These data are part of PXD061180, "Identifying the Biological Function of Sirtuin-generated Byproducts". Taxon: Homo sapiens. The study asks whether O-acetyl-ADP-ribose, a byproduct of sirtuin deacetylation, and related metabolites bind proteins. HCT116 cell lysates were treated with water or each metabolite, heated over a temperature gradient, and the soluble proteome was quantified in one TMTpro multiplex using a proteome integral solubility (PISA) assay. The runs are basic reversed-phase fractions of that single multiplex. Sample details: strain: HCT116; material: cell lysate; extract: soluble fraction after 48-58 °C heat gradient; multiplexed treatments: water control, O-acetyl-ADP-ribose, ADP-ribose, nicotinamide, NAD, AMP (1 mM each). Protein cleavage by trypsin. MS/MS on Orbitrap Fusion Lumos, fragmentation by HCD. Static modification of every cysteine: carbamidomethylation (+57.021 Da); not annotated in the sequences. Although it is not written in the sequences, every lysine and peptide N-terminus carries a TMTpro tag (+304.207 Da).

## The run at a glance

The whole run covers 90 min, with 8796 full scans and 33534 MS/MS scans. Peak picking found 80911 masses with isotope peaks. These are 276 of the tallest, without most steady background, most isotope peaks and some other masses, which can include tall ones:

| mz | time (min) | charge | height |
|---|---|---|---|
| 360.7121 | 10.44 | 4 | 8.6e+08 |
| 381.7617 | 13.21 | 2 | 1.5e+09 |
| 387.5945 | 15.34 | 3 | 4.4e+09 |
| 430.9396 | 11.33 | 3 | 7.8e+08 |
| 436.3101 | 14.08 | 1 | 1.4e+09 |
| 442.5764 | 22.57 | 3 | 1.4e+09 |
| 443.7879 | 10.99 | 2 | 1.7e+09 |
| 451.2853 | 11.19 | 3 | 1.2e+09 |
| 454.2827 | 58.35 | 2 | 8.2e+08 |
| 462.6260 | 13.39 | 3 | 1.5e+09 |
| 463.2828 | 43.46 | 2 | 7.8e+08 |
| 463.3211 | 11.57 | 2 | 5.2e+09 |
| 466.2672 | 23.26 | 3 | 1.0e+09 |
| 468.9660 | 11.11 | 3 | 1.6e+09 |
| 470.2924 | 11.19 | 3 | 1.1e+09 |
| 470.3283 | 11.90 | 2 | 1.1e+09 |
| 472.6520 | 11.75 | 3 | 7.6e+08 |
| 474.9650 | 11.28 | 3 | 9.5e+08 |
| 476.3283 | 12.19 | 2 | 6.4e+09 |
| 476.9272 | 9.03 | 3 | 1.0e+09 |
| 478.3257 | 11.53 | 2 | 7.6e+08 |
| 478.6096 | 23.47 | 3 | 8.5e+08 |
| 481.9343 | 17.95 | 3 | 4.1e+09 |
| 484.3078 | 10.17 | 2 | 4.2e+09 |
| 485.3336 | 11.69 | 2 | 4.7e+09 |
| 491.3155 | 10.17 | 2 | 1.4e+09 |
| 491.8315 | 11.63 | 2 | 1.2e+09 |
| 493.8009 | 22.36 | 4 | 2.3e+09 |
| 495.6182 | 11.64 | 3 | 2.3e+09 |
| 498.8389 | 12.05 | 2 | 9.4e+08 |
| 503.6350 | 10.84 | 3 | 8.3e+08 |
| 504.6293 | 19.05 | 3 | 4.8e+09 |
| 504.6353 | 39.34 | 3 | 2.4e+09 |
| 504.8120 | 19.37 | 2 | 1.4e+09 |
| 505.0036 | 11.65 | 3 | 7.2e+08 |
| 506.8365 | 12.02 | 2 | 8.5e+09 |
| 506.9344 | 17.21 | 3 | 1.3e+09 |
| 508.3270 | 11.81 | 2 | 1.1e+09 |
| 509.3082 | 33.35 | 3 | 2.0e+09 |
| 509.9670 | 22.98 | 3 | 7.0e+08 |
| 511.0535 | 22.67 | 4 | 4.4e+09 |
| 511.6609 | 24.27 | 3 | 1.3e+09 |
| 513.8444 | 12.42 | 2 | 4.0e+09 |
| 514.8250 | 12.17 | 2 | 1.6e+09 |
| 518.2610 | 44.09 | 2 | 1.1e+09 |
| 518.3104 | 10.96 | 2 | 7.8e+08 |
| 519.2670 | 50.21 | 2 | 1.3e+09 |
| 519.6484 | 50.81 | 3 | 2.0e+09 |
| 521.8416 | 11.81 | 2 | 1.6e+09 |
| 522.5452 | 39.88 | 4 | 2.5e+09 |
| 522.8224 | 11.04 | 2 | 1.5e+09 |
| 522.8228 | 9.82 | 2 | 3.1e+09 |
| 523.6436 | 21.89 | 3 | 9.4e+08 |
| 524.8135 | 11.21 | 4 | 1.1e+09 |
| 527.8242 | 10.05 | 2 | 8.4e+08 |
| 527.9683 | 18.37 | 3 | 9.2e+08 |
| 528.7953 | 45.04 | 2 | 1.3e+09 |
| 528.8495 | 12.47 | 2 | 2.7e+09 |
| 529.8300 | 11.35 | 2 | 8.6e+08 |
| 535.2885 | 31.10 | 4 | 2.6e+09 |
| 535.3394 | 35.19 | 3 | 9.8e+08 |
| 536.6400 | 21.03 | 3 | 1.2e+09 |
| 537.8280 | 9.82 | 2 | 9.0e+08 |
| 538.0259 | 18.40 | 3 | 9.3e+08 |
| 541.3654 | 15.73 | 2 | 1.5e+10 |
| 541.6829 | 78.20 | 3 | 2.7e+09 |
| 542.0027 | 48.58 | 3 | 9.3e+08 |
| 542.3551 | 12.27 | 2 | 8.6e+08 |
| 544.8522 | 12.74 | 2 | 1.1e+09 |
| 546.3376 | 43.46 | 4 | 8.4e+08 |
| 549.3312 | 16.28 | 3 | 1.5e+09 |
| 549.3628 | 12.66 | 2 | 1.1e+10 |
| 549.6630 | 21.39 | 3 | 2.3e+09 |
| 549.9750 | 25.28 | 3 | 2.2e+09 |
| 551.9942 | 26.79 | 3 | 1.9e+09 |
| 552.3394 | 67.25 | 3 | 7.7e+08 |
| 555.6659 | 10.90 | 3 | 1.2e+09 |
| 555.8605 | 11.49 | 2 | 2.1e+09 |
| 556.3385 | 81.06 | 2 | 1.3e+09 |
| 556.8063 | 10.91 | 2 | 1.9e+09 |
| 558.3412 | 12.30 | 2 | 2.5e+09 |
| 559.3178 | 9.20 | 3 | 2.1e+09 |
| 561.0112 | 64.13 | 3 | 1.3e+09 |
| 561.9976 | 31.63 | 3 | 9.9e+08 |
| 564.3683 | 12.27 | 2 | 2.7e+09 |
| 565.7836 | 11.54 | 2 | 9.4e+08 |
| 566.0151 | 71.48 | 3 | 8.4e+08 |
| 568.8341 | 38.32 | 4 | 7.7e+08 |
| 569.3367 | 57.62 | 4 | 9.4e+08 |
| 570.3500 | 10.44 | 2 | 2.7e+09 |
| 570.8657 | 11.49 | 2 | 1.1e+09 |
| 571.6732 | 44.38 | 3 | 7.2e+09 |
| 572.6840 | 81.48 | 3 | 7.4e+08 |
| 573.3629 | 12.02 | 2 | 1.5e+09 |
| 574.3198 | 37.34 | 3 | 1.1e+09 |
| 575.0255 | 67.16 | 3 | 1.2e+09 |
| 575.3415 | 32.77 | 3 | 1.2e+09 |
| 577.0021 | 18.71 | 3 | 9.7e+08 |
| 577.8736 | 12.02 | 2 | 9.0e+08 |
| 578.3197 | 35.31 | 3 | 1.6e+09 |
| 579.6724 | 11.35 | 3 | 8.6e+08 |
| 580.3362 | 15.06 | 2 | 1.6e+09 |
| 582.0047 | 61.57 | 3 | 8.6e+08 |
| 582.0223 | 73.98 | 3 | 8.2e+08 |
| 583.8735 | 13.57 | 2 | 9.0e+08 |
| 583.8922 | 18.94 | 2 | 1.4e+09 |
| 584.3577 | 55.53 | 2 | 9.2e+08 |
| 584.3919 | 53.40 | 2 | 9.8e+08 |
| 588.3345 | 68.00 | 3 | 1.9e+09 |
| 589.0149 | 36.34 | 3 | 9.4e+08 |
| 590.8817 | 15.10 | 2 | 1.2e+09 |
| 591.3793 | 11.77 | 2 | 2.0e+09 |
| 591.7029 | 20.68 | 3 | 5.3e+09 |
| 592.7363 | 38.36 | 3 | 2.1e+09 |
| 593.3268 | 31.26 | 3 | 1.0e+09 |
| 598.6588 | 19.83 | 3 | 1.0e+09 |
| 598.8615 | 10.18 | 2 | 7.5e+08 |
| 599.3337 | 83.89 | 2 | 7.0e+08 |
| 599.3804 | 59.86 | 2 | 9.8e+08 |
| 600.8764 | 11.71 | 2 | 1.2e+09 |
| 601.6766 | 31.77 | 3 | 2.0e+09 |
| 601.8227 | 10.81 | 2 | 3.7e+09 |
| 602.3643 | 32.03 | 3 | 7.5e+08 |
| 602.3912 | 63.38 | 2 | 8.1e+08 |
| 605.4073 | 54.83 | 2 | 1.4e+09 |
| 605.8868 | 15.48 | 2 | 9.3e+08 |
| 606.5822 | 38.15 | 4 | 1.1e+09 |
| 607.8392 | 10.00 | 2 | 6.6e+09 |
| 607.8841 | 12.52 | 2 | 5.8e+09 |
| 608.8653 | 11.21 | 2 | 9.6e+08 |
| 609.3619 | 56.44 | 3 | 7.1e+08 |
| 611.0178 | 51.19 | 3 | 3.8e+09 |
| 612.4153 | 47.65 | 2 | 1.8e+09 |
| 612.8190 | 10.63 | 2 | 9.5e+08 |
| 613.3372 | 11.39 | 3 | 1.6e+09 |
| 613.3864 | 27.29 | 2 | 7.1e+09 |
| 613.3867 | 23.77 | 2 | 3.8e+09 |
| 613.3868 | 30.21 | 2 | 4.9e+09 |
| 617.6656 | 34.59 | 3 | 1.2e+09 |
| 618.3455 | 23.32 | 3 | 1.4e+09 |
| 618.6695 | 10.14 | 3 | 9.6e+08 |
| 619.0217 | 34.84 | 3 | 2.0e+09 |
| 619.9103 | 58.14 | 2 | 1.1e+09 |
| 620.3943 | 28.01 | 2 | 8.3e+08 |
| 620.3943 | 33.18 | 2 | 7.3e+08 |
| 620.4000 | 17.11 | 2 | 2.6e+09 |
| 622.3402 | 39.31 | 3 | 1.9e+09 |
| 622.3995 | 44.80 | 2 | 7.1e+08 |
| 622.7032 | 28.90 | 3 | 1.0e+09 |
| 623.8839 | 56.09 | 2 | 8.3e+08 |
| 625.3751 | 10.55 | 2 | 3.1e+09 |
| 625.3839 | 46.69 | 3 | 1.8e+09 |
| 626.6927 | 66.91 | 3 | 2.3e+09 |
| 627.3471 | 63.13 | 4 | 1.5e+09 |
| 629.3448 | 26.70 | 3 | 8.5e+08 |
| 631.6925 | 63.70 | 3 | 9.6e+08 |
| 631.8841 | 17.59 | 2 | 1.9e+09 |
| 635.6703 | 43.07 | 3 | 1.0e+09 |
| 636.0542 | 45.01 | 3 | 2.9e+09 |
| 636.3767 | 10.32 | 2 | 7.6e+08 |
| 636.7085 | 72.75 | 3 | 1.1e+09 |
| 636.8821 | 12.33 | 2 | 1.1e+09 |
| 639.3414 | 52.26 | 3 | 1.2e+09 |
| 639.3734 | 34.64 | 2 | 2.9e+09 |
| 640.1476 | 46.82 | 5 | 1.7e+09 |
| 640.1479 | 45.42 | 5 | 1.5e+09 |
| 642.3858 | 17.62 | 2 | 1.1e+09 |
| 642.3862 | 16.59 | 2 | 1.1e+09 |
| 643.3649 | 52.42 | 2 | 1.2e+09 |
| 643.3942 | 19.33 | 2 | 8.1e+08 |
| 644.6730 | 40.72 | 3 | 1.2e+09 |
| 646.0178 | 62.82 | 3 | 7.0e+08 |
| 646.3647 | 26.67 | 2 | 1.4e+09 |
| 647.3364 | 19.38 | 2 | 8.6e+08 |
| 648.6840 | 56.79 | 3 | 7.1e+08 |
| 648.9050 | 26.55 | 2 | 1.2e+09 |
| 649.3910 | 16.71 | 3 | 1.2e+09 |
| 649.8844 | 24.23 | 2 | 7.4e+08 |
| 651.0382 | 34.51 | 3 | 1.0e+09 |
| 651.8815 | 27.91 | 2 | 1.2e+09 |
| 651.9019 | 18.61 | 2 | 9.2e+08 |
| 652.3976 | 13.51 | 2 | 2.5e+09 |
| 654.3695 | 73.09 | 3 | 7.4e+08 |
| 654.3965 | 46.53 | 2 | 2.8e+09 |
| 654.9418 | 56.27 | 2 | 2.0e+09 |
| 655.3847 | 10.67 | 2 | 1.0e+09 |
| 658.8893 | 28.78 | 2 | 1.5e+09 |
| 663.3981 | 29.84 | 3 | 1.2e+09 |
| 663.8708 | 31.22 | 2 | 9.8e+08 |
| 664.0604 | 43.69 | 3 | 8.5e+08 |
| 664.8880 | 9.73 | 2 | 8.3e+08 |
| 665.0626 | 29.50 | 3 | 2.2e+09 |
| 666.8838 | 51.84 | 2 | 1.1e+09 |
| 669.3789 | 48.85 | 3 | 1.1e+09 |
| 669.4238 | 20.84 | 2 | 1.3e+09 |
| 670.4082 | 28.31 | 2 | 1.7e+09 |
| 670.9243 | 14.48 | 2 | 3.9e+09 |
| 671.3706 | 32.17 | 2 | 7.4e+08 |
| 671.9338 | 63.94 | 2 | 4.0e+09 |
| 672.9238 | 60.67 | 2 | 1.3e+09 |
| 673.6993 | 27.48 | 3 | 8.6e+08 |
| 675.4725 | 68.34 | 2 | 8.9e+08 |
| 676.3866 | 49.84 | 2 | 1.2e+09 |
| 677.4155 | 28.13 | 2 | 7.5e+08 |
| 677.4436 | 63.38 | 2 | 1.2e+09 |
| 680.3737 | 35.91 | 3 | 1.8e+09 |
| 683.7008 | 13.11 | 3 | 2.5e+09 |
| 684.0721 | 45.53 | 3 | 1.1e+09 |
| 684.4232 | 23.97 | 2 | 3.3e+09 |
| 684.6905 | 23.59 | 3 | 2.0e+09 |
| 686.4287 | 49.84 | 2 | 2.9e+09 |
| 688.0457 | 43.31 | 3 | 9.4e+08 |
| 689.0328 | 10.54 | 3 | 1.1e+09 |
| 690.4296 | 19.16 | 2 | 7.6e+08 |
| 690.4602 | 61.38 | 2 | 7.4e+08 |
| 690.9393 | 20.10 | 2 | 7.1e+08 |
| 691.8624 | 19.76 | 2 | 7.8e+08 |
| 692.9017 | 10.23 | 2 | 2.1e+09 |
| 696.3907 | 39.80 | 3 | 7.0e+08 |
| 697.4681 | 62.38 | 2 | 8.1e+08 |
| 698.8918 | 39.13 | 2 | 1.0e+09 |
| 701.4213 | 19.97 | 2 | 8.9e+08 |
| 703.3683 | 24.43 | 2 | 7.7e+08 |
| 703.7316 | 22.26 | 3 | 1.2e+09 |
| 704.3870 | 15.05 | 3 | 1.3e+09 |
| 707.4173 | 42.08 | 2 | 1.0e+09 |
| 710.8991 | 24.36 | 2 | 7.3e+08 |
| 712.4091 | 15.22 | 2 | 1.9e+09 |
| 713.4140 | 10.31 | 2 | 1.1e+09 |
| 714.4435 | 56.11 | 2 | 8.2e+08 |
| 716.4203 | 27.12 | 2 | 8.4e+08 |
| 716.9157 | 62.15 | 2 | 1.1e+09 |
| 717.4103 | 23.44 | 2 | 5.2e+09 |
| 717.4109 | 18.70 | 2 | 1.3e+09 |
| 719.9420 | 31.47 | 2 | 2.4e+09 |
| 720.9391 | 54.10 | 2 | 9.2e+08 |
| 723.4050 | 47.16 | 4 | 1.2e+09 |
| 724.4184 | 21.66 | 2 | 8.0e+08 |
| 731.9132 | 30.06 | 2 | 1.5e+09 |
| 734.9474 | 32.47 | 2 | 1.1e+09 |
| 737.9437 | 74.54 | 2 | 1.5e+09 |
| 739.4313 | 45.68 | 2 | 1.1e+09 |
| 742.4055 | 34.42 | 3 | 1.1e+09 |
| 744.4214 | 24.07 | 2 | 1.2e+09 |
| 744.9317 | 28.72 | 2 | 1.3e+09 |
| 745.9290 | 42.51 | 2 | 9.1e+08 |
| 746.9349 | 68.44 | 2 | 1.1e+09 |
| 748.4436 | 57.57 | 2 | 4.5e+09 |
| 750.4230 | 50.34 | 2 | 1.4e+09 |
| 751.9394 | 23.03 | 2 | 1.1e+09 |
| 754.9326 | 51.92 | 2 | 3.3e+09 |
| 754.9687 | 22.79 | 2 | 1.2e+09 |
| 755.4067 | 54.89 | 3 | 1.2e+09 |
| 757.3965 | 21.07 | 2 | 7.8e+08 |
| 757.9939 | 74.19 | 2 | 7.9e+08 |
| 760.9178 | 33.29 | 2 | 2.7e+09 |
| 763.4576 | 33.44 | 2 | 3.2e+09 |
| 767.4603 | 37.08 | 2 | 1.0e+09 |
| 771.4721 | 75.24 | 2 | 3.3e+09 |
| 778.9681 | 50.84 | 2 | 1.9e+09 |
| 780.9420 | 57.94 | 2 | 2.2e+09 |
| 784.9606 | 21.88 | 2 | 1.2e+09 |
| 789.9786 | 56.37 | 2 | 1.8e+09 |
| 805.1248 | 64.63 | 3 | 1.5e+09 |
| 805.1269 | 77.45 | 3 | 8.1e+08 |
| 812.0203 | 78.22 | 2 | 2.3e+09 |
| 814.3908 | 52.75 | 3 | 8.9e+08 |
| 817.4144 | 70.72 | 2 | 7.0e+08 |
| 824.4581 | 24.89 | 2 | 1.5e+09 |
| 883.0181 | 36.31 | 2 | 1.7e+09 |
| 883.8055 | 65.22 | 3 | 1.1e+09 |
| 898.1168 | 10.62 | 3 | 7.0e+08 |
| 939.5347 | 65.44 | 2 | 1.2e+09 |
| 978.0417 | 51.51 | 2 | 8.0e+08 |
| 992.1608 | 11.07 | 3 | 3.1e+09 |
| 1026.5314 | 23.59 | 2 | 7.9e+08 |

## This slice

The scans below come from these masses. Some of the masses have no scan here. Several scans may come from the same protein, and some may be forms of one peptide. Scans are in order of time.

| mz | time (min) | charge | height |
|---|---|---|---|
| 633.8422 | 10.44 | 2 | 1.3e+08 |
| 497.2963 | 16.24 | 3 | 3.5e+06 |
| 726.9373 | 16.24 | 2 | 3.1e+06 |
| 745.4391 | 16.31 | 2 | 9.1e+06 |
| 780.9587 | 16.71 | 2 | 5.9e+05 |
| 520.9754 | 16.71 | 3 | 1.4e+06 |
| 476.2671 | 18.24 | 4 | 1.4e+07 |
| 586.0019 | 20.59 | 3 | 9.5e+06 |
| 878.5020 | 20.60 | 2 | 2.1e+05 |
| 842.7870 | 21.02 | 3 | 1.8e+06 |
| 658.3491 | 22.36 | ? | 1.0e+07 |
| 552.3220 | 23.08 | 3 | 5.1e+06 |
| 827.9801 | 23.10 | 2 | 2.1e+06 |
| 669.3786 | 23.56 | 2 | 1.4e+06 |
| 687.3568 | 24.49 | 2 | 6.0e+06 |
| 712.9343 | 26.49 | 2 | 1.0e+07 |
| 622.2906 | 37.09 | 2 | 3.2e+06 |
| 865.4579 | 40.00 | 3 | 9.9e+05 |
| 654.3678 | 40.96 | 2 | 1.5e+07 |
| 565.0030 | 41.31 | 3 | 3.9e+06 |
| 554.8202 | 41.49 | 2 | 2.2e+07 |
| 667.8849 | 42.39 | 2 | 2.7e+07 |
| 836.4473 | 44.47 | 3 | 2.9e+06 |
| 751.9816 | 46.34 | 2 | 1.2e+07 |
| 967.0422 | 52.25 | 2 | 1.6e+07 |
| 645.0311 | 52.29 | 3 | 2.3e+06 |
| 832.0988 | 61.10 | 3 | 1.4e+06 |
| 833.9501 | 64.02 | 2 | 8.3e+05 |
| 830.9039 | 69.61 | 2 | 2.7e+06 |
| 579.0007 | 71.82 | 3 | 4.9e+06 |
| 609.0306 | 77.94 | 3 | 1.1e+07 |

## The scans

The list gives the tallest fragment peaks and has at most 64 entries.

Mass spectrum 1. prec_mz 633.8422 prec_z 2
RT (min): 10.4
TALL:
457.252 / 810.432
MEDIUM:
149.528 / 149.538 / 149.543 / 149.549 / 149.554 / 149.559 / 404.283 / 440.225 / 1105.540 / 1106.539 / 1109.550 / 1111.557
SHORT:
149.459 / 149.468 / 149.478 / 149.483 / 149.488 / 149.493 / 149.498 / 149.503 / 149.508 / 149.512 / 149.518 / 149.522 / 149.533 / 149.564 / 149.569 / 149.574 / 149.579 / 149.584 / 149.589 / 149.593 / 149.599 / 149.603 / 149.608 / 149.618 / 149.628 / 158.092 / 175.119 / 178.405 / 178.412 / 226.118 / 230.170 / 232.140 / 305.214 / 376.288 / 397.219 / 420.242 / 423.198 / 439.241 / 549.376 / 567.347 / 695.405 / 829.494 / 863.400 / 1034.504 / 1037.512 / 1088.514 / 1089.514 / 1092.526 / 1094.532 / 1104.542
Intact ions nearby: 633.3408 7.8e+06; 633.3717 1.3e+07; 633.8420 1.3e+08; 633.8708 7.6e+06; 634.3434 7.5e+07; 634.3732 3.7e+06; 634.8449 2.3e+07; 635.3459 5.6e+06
Shortlist: {"VYQDPQGR": 0.99}
From: DNA damage-binding protein 1 (DDB1, Q16531)
Peak annotations:
y1: 175.119
y2: 232.140
y4: 457.252
y7: 863.400
b1: 404.283
b2: 567.347
b3: 695.405
b4: 810.432
y1-NH3: 158.092
y4-H2O: 439.241
y4-NH3: 440.225
y7-H2O++: 423.198
a1: 376.288
PQ internal: 226.118
cleaved tag: 305.214

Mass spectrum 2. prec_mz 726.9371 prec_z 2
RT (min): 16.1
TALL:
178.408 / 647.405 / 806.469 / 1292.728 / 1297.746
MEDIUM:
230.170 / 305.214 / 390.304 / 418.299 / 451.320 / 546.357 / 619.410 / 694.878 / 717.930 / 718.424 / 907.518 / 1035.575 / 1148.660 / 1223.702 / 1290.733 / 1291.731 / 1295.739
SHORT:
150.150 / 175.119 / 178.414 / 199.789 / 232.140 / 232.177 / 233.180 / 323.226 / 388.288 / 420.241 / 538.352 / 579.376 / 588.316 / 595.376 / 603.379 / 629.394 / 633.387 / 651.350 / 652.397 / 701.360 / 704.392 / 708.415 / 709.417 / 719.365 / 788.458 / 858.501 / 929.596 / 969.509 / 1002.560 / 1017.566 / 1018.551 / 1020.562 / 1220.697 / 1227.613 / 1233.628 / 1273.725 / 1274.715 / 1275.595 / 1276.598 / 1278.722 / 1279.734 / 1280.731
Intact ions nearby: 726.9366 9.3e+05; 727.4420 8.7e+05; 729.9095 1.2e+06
Shortlist: {"LQTPGGGSK": 0.99}
From: Nestin (NES, P48681)
Peak annotations:
y1: 451.320
y2: 538.352
y3: 595.376
y4: 652.397
y5: 709.417
y6: 806.469
y7: 907.518
y8: 1035.575
b1: 418.299
b2: 546.357
b3: 647.405
b6: 858.501
b8: 1002.560
y6-H2O: 788.458
y8-H2O: 1017.566
y8-NH3: 1018.551
b3-H2O: 629.394
a1: 390.304
a3: 619.410
precursor-H2O++: 717.930
precursor-NH3++: 718.424
cleaved tag: 305.214

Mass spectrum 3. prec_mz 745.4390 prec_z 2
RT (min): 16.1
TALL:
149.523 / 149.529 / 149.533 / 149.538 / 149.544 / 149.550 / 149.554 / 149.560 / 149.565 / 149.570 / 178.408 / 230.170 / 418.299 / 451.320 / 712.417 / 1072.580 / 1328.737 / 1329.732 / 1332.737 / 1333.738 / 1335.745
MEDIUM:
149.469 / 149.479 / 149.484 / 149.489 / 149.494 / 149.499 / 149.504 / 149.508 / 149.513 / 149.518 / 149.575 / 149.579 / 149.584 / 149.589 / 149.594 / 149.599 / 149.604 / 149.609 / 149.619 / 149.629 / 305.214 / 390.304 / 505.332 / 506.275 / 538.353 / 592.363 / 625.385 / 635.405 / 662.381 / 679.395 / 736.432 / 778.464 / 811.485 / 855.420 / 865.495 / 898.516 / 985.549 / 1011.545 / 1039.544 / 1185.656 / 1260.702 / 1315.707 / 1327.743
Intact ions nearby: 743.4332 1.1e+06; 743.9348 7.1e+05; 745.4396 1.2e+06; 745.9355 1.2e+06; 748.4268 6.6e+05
Shortlist: {"LSSSVSSSK": 0.99}
From: DNA damage-binding protein 1 (DDB1, Q16531)
Peak annotations:
y1: 451.320
y2: 538.353
y3: 625.385
y4: 712.417
y5: 811.485
y6: 898.516
y7: 985.549
y8: 1072.580
b1: 418.299
b2: 505.332
b3: 592.363
b4: 679.395
b5: 778.464
b6: 865.495
a1: 390.304
precursor-H2O++: 736.432
cleaved tag: 305.214

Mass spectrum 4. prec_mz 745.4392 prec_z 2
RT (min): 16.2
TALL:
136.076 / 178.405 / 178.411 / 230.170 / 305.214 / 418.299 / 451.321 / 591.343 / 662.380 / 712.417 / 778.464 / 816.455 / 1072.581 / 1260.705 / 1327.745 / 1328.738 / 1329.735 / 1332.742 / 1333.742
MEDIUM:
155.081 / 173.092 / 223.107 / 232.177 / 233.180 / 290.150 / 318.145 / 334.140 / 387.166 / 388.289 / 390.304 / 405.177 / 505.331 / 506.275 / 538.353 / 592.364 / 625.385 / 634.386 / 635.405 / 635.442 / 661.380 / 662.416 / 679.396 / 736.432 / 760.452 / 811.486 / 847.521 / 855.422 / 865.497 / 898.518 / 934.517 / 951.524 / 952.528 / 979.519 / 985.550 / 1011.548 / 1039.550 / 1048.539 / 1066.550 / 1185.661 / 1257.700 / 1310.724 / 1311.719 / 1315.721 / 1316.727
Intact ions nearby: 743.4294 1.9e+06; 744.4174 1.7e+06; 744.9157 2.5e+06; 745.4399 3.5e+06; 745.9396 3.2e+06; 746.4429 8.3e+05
The same precursor as scan 3 and at about the same time. Shared peaks include scan 3's y1, y2, y3, y4, y5, y6, y7 and y8.
Shortlist: {"LSSSVSSSK": 0.99}
From: DNA damage-binding protein 1 (DDB1, Q16531)
Peak annotations:
y1: 451.321
y2: 538.353
y3: 625.385
y4: 712.417
y5: 811.486
y6: 898.518
y7: 985.550
y8: 1072.581
b1: 418.299
b2: 505.331
b3: 592.364
b4: 679.396
b5: 778.464
b6: 865.497
b7: 952.528
b4-H2O: 661.380
b5-H2O: 760.452
b7-H2O: 934.517
a1: 390.304
precursor-H2O++: 736.432
cleaved tag: 305.214

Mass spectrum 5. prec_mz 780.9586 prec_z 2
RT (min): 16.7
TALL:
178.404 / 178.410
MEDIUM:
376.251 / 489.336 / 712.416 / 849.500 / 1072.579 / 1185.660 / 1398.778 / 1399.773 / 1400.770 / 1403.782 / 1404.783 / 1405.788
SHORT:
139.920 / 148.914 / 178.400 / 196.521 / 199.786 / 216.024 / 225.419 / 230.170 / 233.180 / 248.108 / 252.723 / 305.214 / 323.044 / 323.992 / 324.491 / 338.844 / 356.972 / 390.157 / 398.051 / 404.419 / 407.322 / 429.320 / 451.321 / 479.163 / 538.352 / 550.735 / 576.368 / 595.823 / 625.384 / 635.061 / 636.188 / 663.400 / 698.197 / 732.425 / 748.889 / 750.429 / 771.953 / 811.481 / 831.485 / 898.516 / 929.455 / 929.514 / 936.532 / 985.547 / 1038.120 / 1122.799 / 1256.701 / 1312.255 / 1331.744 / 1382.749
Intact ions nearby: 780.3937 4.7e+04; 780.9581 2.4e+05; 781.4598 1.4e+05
Relative to scan 4, the neutral mass is about 71.04 Da heavier. Shared peaks include scan 4's y1, y2, y3, y4, y5, y6, y7 and y8. Moved by the same mass: scan 4's b1 to 489.336 (b2 here), b2 to 576.368 (b3 here), b3 to 663.400 (b4 here), b4 to 750.429 (b5 here), b5 to 849.500 (b6 here).
Shortlist: {"ALSSSVSSSK": 0.99}
From: DNA damage-binding protein 1 (DDB1, Q16531)
Peak annotations:
y1: 451.321
y2: 538.352
y3: 625.384
y4: 712.416
y5: 811.481
y6: 898.516
y7: 985.547
y8: 1072.579
y9: 1185.660
b1: 376.251
b2: 489.336
b3: 576.368
b4: 663.400
b5: 750.429
b6: 849.500
b7: 936.532
b5-H2O: 732.425
b6-H2O: 831.485
precursor-H2O++: 771.953
cleaved tag: 305.214

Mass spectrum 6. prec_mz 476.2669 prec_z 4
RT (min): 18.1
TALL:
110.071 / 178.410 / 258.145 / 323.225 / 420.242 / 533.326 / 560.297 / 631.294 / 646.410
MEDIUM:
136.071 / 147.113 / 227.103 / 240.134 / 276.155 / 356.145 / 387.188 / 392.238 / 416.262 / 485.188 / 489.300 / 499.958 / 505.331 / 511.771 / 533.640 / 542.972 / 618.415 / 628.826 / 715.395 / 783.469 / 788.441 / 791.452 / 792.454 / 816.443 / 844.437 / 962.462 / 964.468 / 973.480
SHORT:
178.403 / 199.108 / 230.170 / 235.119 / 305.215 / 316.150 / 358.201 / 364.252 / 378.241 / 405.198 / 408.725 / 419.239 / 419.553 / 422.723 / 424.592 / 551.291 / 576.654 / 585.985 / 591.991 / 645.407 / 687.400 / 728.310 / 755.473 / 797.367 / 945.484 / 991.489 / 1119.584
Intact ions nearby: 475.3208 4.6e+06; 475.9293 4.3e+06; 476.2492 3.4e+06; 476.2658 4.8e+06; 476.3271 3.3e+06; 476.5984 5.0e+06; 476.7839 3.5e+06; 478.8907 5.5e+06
Shortlist: {"DLLHPSPEEEK": 0.90}
From: Small ribosomal subunit protein eS27 (RPS27, P42677)
Peak annotations:
y6++: 511.771
y7: 1119.584
y7++: 560.297
y8++: 628.826
y8+++: 419.553
b1: 420.242
b2: 533.326
b3: 646.410
b4: 783.469
b4++: 392.238
y7-H2O++: 551.291
a2: 505.331
a3: 618.415
a4: 755.473
PE-CO internal: 199.108
PE internal: 227.103
HP internal: 235.119
PEE internal: 356.145
PEEE internal: 485.188
H immonium: 110.071
cleaved tag: 305.215

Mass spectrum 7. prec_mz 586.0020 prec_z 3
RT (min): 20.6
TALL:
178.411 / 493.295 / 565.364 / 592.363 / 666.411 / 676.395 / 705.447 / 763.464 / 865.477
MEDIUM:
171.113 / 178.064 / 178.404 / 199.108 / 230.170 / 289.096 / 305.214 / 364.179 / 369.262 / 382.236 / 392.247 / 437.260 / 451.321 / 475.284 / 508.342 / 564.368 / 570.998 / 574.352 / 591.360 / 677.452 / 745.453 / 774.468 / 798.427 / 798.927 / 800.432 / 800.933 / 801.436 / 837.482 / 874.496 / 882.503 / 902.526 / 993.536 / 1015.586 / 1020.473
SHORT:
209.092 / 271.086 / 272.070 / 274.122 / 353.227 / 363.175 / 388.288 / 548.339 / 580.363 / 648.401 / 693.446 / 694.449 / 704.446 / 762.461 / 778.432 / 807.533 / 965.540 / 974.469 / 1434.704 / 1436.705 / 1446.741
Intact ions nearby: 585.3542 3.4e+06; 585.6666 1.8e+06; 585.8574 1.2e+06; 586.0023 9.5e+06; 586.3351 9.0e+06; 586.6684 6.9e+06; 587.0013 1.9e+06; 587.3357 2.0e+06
Shortlist: {"STVLCQPTGGK": 0.99}
From: Small ribosomal subunit protein eS27 (RPS27, P42677) (or a close relative)
Peak annotations:
y1: 451.321
y2: 508.342
y3: 565.364
y4: 666.411
y5: 763.464
y5++: 382.236
b1: 392.247
b2: 493.295
b3: 592.363
b4: 705.447
b5: 865.477
b6: 993.536
y3-NH3: 548.339
y4-H2O: 648.401
y5-H2O: 745.453
y6-NH3: 874.496
y6-H2O++: 437.260
b2-H2O: 475.284
b3-H2O: 574.352
a3: 564.368
a4: 677.452
a5: 837.482
a6: 965.540
PT-CO internal: 171.113
PT internal: 199.108
LC internal: 274.122
CQ internal: 289.096
cleaved tag: 305.214

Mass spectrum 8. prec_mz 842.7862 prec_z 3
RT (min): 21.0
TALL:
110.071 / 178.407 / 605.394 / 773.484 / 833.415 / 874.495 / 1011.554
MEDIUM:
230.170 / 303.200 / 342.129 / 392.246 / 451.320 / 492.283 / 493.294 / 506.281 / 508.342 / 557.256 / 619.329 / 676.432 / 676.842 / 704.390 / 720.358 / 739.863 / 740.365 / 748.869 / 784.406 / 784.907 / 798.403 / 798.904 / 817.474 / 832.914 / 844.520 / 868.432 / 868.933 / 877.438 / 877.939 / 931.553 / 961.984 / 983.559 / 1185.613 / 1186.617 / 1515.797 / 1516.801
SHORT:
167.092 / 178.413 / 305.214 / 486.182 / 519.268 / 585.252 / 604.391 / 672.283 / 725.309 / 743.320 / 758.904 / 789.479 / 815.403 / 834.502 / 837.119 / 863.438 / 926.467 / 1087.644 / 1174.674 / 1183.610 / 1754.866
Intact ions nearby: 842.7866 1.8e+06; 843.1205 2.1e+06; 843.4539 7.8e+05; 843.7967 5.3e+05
Shortlist: {"STPNLGHPEDSGVSAPAPGK": 0.99}
From: E3 ubiquitin-protein ligase BRE1B (RNF40, O75150)
Peak annotations:
y1: 451.320
y2: 508.342
y3: 605.394
y3++: 303.200
y4: 676.432
y5: 773.484
y6: 844.520
y7: 931.553
y9: 1087.644
y10: 1174.674
y13: 1515.797
b1: 392.246
b2: 493.294
b4: 704.390
b5: 817.474
b6: 874.495
b7: 1011.554
b7++: 506.281
b9++: 619.329
b10++: 676.842
b11++: 720.358
b12++: 748.869
b13++: 798.403
b15++: 877.438
b12-H2O++: 739.863
b14-H2O++: 832.914
b15-H2O++: 868.432
a5: 789.479
a7: 983.559
PED internal: 342.129
PEDSG internal: 486.182
PNLGH internal: 519.268
PEDSGV internal: 585.252
H immonium: 110.071
cleaved tag: 305.214
b12-H2O++ 13C: 740.365
b13++ 13C: 798.904
b14-H2O++ 13C: 833.415
b15-H2O++ 13C: 868.933
b15++ 13C: 877.939
y13 13C: 1516.801

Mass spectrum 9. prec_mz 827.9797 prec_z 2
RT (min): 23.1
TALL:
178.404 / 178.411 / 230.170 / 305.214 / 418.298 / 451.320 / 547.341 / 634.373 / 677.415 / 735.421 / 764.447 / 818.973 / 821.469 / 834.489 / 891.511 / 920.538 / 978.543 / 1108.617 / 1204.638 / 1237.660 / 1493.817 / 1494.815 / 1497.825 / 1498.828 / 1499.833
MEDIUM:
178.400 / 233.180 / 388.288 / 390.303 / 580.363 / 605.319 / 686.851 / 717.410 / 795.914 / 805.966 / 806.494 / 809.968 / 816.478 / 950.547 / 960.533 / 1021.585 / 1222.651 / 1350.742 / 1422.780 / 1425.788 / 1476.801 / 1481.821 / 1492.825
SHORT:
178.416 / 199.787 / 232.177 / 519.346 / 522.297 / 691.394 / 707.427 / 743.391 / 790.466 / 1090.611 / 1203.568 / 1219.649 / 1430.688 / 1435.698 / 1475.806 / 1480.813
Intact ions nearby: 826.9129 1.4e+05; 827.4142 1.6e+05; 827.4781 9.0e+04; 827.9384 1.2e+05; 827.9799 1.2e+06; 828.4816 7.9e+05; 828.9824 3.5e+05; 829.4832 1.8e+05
Shortlist: {"LESTVGSPEK": 0.99}
From: Histone acetyltransferase KAT8 (KAT8, Q9H7Z6)
Peak annotations:
y1: 451.320
y2: 580.363
y3: 677.415
y4: 764.447
y5: 821.469
y6: 920.538
y7: 1021.585
y8: 1108.617
y9: 1237.660
b1: 418.298
b2: 547.341
b3: 634.373
b4: 735.421
b5: 834.489
b6: 891.511
b7: 978.543
b9: 1204.638
y8-H2O: 1090.611
y9-H2O: 1219.649
b4-H2O: 717.410
b5-H2O: 816.478
b7-H2O: 960.533
a1: 390.303
a2: 519.346
a4: 707.427
a5: 806.494
a7: 950.547
precursor-H2O++: 818.973
cleaved tag: 305.214

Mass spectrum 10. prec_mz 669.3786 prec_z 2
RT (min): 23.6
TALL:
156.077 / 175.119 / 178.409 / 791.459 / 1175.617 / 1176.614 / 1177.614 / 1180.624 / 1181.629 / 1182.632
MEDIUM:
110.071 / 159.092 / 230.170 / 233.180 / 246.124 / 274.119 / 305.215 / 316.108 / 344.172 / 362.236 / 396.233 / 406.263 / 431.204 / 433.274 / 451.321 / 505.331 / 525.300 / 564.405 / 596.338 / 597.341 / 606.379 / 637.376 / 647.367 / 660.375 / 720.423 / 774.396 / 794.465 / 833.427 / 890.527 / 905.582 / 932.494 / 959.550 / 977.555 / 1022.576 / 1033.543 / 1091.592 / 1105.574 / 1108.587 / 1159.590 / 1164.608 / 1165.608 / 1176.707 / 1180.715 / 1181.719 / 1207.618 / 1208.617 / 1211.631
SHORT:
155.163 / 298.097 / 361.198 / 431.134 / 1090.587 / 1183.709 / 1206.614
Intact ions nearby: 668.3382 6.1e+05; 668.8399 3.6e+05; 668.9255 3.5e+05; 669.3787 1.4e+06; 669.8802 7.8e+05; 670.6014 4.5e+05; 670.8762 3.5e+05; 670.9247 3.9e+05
Shortlist: {"TVTNAVSWR": 0.99}
From: AP-1 complex subunit mu-2 (AP1M2, Q9Y6Q5) (or a close relative)
Peak annotations:
y1: 175.119
y2: 361.198
y7: 833.427
y8: 932.494
b1: 406.263
b2: 505.331
b3: 606.379
b4: 720.423
b5: 791.459
b6: 890.527
b7: 977.555
y2-NH3: 344.172
y3-NH3: 431.204
b7-H2O: 959.550
precursor-H2O++: 660.375
W immonium: 159.092
cleaved tag: 305.215

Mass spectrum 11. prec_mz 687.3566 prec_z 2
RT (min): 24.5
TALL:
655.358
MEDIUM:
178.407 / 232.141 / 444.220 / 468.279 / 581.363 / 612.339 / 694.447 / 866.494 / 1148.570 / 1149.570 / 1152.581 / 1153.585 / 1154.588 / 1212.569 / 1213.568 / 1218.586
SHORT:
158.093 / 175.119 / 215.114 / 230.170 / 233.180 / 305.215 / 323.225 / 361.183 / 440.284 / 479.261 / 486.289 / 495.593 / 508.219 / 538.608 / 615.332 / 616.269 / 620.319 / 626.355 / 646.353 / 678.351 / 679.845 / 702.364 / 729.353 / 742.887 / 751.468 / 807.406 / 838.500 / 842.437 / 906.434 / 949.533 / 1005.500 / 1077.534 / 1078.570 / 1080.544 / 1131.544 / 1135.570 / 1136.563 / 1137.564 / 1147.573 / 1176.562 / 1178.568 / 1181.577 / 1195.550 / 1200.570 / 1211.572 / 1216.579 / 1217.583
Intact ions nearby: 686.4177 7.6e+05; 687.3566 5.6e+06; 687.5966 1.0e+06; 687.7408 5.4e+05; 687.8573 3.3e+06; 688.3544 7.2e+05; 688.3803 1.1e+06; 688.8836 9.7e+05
Shortlist: {"YLLGDM(+15.99)EGR": 0.99}
From: DNA damage-binding protein 1 (DDB1, Q16531)
Peak annotations:
y1: 175.119
y2: 232.141
y3: 361.183
y4: 508.219
y8: 906.434
b1: 468.279
b2: 581.363
b3: 694.447
b4: 751.468
b5: 866.494
y1-NH3: 158.093
y2-NH3: 215.114
y4-CH4SO: 444.220
y6-CH4SO: 616.269
y7-CH4SO: 729.353
y8-CH4SO: 842.437
b6-CH4SO: 949.533
b7-CH4SO: 1078.570
b8-H2O: 1181.577
a1: 440.284
a5: 838.500
precursor-CH4SO++: 655.358
precursor-H2O++: 678.351
cleaved tag: 305.215

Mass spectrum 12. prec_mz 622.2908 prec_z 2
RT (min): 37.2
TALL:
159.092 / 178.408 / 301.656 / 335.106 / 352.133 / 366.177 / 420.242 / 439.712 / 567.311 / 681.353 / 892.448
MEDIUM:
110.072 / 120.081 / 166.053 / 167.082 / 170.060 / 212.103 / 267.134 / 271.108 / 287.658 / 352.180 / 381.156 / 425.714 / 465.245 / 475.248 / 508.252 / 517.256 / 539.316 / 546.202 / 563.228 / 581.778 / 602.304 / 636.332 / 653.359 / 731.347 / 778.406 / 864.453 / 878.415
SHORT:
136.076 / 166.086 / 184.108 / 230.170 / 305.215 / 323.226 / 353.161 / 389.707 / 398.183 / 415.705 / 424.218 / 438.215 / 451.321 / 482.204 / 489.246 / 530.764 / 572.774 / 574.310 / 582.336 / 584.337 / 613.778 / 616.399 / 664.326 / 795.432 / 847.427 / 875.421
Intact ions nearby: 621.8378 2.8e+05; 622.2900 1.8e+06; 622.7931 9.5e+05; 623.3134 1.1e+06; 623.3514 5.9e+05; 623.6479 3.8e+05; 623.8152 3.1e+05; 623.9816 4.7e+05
Shortlist: {"DFNPNWM(+15.99)": 0.98}
From: DNA damage-binding protein 1 (DDB1, Q16531)
Peak annotations:
y1: 166.053
y2: 352.133
y4: 563.228
b1: 420.242
b2: 567.311
b3: 681.353
b4: 778.406
b5: 892.448
y4-NH3: 546.202
b3-NH3: 664.326
b5-NH3: 875.421
a2: 539.316
a3: 653.359
a5: 864.453
precursor-NH3++: 613.778
PNW internal: 398.183
F immonium: 120.081
W immonium: 159.092
cleaved tag: 305.215

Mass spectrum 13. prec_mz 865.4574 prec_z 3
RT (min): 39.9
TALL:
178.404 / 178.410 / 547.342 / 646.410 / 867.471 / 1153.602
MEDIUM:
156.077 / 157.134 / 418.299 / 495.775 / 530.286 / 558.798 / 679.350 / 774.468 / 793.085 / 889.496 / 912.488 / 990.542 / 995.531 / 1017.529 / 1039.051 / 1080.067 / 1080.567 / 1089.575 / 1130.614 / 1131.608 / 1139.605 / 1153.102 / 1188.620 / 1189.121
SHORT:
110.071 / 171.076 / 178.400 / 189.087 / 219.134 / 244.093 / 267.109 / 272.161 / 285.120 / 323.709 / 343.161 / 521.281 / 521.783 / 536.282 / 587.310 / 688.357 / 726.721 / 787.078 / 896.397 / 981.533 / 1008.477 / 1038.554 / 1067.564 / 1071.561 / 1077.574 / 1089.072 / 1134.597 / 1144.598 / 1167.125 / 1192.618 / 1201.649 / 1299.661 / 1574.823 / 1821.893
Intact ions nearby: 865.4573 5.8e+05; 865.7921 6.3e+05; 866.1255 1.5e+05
Shortlist: {"IEVQDTSGGTTALRPSASTQALS": 0.99}
From: DNA damage-binding protein 1 (DDB1, Q16531)
Peak annotations:
y2: 219.134
y10: 1017.529
y11: 1130.614
y12: 1201.649
b1: 418.299
b2: 547.342
b3: 646.410
b4: 774.468
b5: 889.496
b6: 990.542
b7: 1077.574
b8: 1134.597
b14++: 867.471
b18++: 1038.554
b19++: 1089.072
b20++: 1153.102
b21++: 1188.620
y3-H2O: 272.161
b19-H2O++: 1080.067
b19-NH3++: 1080.567
b20-NH3++: 1144.598
VQD internal: 343.161
b18++ 13C: 1039.051
b19++ 13C: 1089.575
y11 13C: 1131.608
b21++ 13C: 1189.121

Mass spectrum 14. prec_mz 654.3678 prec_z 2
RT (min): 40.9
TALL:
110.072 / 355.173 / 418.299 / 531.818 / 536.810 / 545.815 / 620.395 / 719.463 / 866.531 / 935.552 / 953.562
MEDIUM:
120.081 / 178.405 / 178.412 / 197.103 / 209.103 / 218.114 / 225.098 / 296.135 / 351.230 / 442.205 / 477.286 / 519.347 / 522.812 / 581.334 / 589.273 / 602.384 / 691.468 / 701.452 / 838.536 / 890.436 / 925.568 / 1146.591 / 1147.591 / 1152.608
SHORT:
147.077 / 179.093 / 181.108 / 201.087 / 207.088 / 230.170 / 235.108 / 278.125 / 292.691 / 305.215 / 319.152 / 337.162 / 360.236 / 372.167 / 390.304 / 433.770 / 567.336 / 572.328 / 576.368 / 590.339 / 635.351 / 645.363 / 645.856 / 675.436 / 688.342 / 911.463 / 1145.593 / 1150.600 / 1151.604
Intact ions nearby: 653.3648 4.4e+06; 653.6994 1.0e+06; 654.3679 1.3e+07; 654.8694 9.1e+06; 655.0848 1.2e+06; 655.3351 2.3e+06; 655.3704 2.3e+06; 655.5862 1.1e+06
Shortlist: {"ITTVFSHAQ": 0.99}
From: Small ribosomal subunit protein eS27 (RPS27, P42677) (or a close relative)
Peak annotations:
y1: 147.077
y2: 218.114
y3: 355.173
y4: 442.205
y5: 589.273
y6: 688.342
y8: 890.436
b1: 418.299
b2: 519.347
b3: 620.395
b4: 719.463
b5: 866.531
b6: 953.562
b7++: 545.815
b8++: 581.334
y2-NH3: 201.087
y3-H2O: 337.162
b3-H2O: 602.384
b4-H2O: 701.452
b6-H2O: 935.552
b7-H2O++: 536.810
b8-H2O++: 572.328
a1: 390.304
a4: 691.468
a5: 838.536
a6: 925.568
precursor-H2O++: 645.363
precursor-NH3++: 645.856
HA-CO internal: 181.108
SH-CO internal: 197.103
SH-H2O internal: 207.088
HA internal: 209.103
SH internal: 225.098
FS internal: 235.108
SHA-H2O internal: 278.125
SHA internal: 296.135
FSH internal: 372.167
H immonium: 110.072
F immonium: 120.081
cleaved tag: 305.215

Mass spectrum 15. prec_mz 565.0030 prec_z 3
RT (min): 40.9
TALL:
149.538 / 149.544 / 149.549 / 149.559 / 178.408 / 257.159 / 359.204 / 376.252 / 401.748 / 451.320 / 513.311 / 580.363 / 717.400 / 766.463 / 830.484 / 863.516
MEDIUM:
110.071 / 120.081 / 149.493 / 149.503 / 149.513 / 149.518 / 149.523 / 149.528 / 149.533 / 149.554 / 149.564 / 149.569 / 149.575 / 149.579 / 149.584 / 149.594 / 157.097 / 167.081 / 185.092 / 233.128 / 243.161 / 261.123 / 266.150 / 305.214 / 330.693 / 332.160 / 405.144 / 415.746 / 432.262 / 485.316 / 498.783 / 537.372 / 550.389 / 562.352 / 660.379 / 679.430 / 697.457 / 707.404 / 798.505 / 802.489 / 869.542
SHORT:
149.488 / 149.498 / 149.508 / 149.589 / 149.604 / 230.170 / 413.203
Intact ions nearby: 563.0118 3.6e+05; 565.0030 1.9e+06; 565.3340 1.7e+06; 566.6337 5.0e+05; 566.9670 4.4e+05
Shortlist: {"AHFGLPSVEK": 0.99}
From: AP-1 complex subunit mu-2 (AP1M2, Q9Y6Q5)
Peak annotations:
y1: 451.320
y2: 580.363
y3: 679.430
y4: 766.463
y5: 863.516
y5++: 432.262
b1: 376.252
b2: 513.311
b2++: 257.159
b3: 660.379
b3++: 330.693
b4: 717.400
b4++: 359.204
b5: 830.484
b5++: 415.746
y2-H2O: 562.352
b7-H2O++: 498.783
a2: 485.316
a5: 802.489
PS-CO internal: 157.097
PS-H2O internal: 167.081
PS internal: 185.092
PSVE internal: 413.203
H immonium: 110.071
F immonium: 120.081
cleaved tag: 305.214

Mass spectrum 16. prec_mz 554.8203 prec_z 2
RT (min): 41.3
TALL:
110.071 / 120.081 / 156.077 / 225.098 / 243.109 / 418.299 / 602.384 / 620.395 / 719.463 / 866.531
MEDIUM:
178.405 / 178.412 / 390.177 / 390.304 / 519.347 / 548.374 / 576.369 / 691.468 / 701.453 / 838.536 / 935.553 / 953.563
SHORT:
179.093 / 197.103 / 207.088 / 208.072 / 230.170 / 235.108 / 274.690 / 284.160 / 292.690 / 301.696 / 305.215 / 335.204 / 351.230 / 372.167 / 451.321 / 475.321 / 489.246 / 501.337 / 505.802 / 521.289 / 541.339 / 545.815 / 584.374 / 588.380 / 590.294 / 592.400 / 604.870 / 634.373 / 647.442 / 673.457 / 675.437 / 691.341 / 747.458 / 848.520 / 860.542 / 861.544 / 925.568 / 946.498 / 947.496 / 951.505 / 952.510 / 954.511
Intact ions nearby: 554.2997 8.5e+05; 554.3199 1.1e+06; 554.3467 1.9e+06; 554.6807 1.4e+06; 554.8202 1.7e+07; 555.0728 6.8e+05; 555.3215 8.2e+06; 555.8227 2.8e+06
Compared with scan 14, this peptide measures about 199.10 Da lighter. Shared peaks include that scan's b1, b2, b3, b4, b5 and b6. Shifted by that mass: that scan's y3 to 156.077 (y1 here), y4 to 243.109 (y2 here), y5 to 390.177 (y3 here), y6 to 489.246 (y4 here), y8 to 691.341 (y6 here).
Shortlist: {"ITTVFSH": 0.99}
From: Small ribosomal subunit protein eS27 (RPS27, P42677) (or a close relative)
Peak annotations:
y1: 156.077
y2: 243.109
y3: 390.177
y4: 489.246
y5: 590.294
y6: 691.341
b1: 418.299
b2: 519.347
b3: 620.395
b4: 719.463
b5: 866.531
b6: 953.563
y2-H2O: 225.098
y3-H2O: 372.167
b2-H2O: 501.337
b3-H2O: 602.384
b4-H2O: 701.453
b5-H2O: 848.520
b6-H2O: 935.553
a1: 390.304
a3: 592.400
a4: 691.468
a5: 838.536
a6: 925.568
precursor-H2O++: 545.815
FS internal: 235.108
H immonium: 110.071
F immonium: 120.081
cleaved tag: 305.215

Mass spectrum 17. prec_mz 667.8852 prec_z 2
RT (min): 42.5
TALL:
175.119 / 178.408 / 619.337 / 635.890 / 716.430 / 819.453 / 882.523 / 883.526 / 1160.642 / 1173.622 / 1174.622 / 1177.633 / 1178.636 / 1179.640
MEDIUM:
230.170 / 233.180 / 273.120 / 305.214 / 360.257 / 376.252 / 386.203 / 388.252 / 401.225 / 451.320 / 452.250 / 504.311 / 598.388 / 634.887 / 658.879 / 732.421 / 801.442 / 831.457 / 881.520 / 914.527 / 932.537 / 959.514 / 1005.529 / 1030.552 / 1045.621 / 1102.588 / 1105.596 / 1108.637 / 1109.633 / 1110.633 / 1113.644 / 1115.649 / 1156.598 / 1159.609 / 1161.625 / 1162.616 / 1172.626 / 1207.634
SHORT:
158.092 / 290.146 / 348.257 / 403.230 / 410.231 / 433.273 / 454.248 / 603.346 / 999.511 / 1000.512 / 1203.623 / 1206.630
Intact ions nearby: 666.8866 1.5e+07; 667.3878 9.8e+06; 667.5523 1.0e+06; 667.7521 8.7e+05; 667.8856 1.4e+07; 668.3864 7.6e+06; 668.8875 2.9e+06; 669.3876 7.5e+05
Shortlist: {"AGADLSLLDR": 0.99}
From: Nuclear factor NF-kappa-B p105 subunit (NFKB1, P19838)
Peak annotations:
y1: 175.119
y2: 290.146
y3: 403.230
y5: 603.346
y6: 716.430
y7: 831.457
y9: 959.514
b1: 376.252
b2: 433.273
b3: 504.311
b4: 619.337
b5: 732.421
b6: 819.453
b7: 932.537
b8: 1045.621
b9: 1160.642
y1-NH3: 158.092
y2-NH3: 273.120
y3-NH3: 386.203
b6-H2O: 801.442
b7-H2O: 914.527
a1: 348.257
precursor-H2O++: 658.879
cleaved tag: 305.214

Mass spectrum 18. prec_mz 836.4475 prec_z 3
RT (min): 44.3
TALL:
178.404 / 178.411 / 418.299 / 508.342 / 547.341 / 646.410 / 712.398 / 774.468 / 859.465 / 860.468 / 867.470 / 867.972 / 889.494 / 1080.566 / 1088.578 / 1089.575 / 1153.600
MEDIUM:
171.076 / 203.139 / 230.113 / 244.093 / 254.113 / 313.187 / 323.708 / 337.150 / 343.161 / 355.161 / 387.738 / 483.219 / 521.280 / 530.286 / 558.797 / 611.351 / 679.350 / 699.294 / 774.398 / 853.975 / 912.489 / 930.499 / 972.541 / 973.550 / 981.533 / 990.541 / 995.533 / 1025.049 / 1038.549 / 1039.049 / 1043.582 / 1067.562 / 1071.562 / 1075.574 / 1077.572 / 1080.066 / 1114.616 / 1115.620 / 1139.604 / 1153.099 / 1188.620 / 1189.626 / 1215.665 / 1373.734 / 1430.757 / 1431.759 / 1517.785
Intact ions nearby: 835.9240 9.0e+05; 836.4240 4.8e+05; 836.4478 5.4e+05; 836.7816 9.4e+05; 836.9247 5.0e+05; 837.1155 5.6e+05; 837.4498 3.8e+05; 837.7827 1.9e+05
Compared with scan 13, the neutral mass is about 87.03 Da lighter. The peaks in common include that scan's b4, b5, b6, b7, b14++, b18++, b20++ and b21++. Moved by the same mass: scan 13's y10 to 930.499 (y9 here), y11 to 1043.582 (y10 here), y12 to 1114.616 (y11 here).
Shortlist: {"IEVQDTSGGTTALRPSASTQAL": 0.99}
From: DNA damage-binding protein 1 (DDB1, Q16531)
Peak annotations:
y2: 203.139
y8: 774.398
y9: 930.499
y10: 1043.582
y11: 1114.616
y12: 1215.665
y14: 1373.734
y15: 1430.757
y16: 1517.785
b1: 418.299
b2: 547.341
b3: 646.410
b4: 774.468
b5: 889.494
b6: 990.541
b7: 1077.572
b14++: 867.470
b18++: 1038.549
b20++: 1153.099
b21++: 1188.620
y3-H2O: 313.187
y9-H2O: 912.489
b19-H2O++: 1080.066
b19-NH3++: 1080.566
TQ internal: 230.113
QD internal: 244.093
VQD internal: 343.161
b14++ 13C: 867.972
b18++ 13C: 1039.049
y11 13C: 1115.620
b20++ 13C: 1153.600
y15 13C: 1431.759

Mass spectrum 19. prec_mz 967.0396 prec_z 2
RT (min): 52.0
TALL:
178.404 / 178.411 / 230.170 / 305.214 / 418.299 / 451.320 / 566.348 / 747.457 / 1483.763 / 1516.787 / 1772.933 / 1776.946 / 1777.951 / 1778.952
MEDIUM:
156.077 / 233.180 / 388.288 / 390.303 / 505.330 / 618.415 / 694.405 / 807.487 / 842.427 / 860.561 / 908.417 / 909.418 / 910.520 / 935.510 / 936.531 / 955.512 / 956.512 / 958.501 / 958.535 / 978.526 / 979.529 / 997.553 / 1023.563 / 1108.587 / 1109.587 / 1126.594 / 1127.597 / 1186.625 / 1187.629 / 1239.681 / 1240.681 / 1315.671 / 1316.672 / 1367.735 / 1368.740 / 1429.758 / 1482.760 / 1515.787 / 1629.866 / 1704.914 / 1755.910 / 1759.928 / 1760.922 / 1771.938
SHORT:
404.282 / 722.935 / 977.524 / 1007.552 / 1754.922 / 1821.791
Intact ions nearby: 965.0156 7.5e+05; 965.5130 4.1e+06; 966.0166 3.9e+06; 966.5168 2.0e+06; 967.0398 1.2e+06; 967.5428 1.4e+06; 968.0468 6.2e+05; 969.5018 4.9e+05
Shortlist: {"ISLEYSELQDK": 0.99}
From: E3 ubiquitin-protein ligase BRE1B (RNF40, O75150)
Peak annotations:
y1: 451.320
y2: 566.348
y3: 694.405
y4: 807.487
y5: 936.531
y6: 1023.563
y7: 1186.625
y8: 1315.671
y10: 1515.787
b1: 418.299
b2: 505.330
b3: 618.415
b4: 747.457
b5: 910.520
b6: 997.553
b7: 1126.594
b8: 1239.681
b9: 1367.735
b10: 1482.760
b7-H2O: 1108.587
a1: 390.303
precursor-NH3++: 958.535
cleaved tag: 305.214
b7-H2O 13C: 1109.587
b7 13C: 1127.597
y7 13C: 1187.629
b8 13C: 1240.681

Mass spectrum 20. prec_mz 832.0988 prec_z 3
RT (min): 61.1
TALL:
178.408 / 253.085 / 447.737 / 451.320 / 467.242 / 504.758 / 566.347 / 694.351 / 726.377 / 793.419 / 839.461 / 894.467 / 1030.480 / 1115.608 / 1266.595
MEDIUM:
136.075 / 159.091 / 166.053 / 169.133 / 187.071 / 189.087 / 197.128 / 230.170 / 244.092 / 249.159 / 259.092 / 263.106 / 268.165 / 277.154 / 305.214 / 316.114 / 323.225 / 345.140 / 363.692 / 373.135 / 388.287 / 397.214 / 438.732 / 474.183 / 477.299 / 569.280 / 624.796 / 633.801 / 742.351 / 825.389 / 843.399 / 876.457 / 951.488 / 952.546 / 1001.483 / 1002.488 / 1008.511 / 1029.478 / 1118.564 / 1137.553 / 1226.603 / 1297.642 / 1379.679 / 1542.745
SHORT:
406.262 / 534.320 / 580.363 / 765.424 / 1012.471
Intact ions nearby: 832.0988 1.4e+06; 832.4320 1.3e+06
Shortlist: {"TAGCVTGGEEIYLLCDK": 0.99}
From: Nuclear factor NF-kappa-B p105 subunit (NFKB1, P19838)
Peak annotations:
y1: 451.320
y2: 566.347
y3: 726.377
y3++: 363.692
y4: 839.461
y5: 952.546
y6: 1115.608
b1: 406.262
b2: 477.299
b3: 534.320
b4: 694.351
b5: 793.419
b6: 894.467
b7: 951.488
b8: 1008.511
b9: 1137.553
b10: 1266.595
b11: 1379.679
b12: 1542.745
b6-H2O: 876.457
a5: 765.424
GE internal: 187.071
GGE internal: 244.092
IY-CO internal: 249.159
EE internal: 259.092
IY internal: 277.154
GEE internal: 316.114
TGGE internal: 345.140
GGEE internal: 373.135
Y immonium: 136.075
cleaved tag: 305.214

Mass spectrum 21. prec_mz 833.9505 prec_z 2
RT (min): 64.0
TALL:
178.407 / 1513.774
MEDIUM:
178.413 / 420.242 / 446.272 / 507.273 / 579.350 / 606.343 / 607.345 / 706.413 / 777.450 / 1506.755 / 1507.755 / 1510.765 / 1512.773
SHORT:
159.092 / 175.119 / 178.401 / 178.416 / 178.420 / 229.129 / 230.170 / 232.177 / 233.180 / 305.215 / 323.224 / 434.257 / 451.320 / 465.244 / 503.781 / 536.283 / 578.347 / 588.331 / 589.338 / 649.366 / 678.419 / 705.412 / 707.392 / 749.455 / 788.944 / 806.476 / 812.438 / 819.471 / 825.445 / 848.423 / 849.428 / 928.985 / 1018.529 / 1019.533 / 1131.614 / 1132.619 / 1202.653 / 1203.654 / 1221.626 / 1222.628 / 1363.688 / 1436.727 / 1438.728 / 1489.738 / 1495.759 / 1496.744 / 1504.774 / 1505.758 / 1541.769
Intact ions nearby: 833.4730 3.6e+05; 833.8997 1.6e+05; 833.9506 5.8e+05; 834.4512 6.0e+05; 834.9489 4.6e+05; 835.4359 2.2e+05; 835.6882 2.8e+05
Shortlist: {"CAIGLWTDISAR": 0.80, "something unlisted": 0.20}
From: DNA damage-binding protein 1 (DDB1, Q16531), if the peptide is right
Peak annotations:
y1: 175.119
y4: 446.272
y7: 848.423
y9: 1018.529
y10: 1131.614
y11: 1202.653
b1: 465.244
b2: 536.283
b3: 649.366
b5: 819.471
b8: 1221.626
y2-NH3: 229.129
W immonium: 159.092
cleaved tag: 305.215

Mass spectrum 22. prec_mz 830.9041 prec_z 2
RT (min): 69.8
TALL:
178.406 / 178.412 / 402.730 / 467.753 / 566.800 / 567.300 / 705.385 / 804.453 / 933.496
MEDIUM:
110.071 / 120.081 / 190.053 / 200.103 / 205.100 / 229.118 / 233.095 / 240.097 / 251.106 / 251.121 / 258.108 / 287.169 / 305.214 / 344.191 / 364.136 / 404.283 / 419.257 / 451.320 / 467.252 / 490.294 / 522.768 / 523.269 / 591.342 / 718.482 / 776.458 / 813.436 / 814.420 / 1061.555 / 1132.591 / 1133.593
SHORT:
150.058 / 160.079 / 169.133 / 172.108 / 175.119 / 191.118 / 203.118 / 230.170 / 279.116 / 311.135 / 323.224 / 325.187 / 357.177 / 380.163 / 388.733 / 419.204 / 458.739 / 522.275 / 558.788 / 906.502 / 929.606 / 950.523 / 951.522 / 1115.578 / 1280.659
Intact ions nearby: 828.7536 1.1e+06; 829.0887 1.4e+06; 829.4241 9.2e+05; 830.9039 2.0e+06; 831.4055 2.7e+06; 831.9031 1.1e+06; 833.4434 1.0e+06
Shortlist: {"NATNVEQAFMTM": 0.99}
From: Ras-related protein Rab-1B (RAB1B, Q9H0U4) (or a close relative)
Peak annotations:
y1: 150.058
y2: 251.106
b1: 419.257
b2: 490.294
b3: 591.342
b4: 705.385
b5: 804.453
b6: 933.496
b7: 1061.555
b8: 1132.591
y2-H2O: 233.095
y3-H2O: 364.136
a5: 776.458
VEQ internal: 357.177
FMT internal: 380.163
F immonium: 120.081
cleaved tag: 305.214
b8 13C: 1133.593

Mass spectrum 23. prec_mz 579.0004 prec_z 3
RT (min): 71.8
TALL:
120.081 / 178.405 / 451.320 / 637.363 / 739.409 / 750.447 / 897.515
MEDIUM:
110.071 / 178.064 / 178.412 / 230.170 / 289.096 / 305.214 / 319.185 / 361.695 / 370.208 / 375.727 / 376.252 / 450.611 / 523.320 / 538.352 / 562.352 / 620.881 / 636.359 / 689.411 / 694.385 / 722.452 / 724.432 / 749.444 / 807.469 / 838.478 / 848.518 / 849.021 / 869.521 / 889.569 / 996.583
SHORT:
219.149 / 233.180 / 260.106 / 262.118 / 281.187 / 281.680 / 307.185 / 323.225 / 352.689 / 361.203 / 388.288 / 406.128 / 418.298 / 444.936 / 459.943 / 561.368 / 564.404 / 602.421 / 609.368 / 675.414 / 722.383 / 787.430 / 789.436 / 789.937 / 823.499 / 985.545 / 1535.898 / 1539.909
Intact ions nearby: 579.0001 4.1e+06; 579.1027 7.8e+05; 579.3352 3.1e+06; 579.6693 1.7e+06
Shortlist: {"AFNLFVCQK": 0.99}
From: DNA damage-binding protein 1 (DDB1, Q16531)
Peak annotations:
y1: 451.320
y3: 739.409
y3++: 370.208
y4: 838.478
y5: 985.545
b1: 376.252
b2: 523.320
b3: 637.363
b4: 750.447
b5: 897.515
b6: 996.583
y2-H2O: 561.368
y2-NH3: 562.352
y2-NH3++: 281.680
y3-NH3: 722.383
y3-NH3++: 361.695
a3: 609.368
a4: 722.452
a5: 869.521
VC internal: 260.106
FN internal: 262.118
CQ internal: 289.096
F immonium: 120.081
cleaved tag: 305.214

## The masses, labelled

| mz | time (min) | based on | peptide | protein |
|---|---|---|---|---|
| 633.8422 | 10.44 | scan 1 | VYQDPQGR | DDB1 |
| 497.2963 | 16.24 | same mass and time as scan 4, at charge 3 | LSSSVSSSK | DDB1 |
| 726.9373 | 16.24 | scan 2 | LQTPGGGSK | NES |
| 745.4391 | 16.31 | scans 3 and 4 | LSSSVSSSK | DDB1 |
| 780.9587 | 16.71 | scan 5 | ALSSSVSSSK | DDB1 |
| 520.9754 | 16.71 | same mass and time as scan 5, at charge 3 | ALSSSVSSSK | DDB1 |
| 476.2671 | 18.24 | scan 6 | DLLHPSPEEEK | RPS27 |
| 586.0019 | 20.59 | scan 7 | STVLCQPTGGK | RPS27 (or a close relative) |
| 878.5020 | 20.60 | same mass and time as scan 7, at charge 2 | STVLCQPTGGK | RPS27 (or a close relative) |
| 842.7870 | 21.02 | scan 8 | STPNLGHPEDSGVSAPAPGK | RNF40 |
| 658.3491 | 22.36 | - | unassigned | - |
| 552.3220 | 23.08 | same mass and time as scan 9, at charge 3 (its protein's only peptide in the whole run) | LESTVGSPEK | KAT8 (rests on one peptide) |
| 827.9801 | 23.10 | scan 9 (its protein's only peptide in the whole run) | LESTVGSPEK | KAT8 (rests on one peptide) |
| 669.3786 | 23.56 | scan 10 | TVTNAVSWR | AP1M2 (or a close relative) |
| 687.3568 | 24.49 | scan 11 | YLLGDM(+15.99)EGR | DDB1 |
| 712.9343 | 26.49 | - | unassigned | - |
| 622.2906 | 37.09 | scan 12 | DFNPNWM(+15.99) | DDB1 |
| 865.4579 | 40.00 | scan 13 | IEVQDTSGGTTALRPSASTQALS | DDB1 |
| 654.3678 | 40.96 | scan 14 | ITTVFSHAQ | RPS27 (or a close relative) |
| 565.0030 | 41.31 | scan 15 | AHFGLPSVEK | AP1M2 |
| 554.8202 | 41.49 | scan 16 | ITTVFSH | RPS27 (or a close relative) |
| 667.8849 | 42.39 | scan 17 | AGADLSLLDR | NFKB1 |
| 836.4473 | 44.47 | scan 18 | IEVQDTSGGTTALRPSASTQAL | DDB1 |
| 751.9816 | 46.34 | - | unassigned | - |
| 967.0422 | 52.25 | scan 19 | ISLEYSELQDK | RNF40 |
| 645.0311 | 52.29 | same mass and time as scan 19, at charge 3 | ISLEYSELQDK | RNF40 |
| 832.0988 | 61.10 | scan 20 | TAGCVTGGEEIYLLCDK | NFKB1 |
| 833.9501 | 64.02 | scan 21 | CAIGLWTDISAR (uncertain) | DDB1, if the peptide is right |
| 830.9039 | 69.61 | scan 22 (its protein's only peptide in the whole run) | NATNVEQAFMTM | RAB1B (or a close relative) (rests on one peptide) |
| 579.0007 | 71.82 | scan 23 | AFNLFVCQK | DDB1 |
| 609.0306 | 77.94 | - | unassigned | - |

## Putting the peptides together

- Scans 1, 3, 4, 5, 11, 12, 13, 18 and 23: 8 peptides of DNA damage-binding protein 1 (DDB1, Q16531). These scans cover residues 181-188, 271-279, 740-769, 948-954 and 971-979 of its 1140 residues. Scan 21 may belong here too.
- Scans 6, 7, 14 and 16: 4 peptides of Small ribosomal subunit protein eS27 (RPS27, P42677). These scans cover residues 6-16, 43-51 and 60-70 of its 84 residues. 3 of the peptides could also come from a close relative.
- Scans 8 and 19: 2 peptides of E3 ubiquitin-protein ligase BRE1B (RNF40, O75150). These scans cover residues 254-264 and 528-547 of its 1001 residues.
- Scans 10 and 15: 2 peptides of AP-1 complex subunit mu-2 (AP1M2, Q9Y6Q5). These scans cover residues 152-160 and 358-367 of its 423 residues. 1 of the peptides could also come from a close relative.
- Scans 17 and 20: 2 peptides of Nuclear factor NF-kappa-B p105 subunit (NFKB1, P19838). These scans cover residues 258-274 and 604-613 of its 968 residues.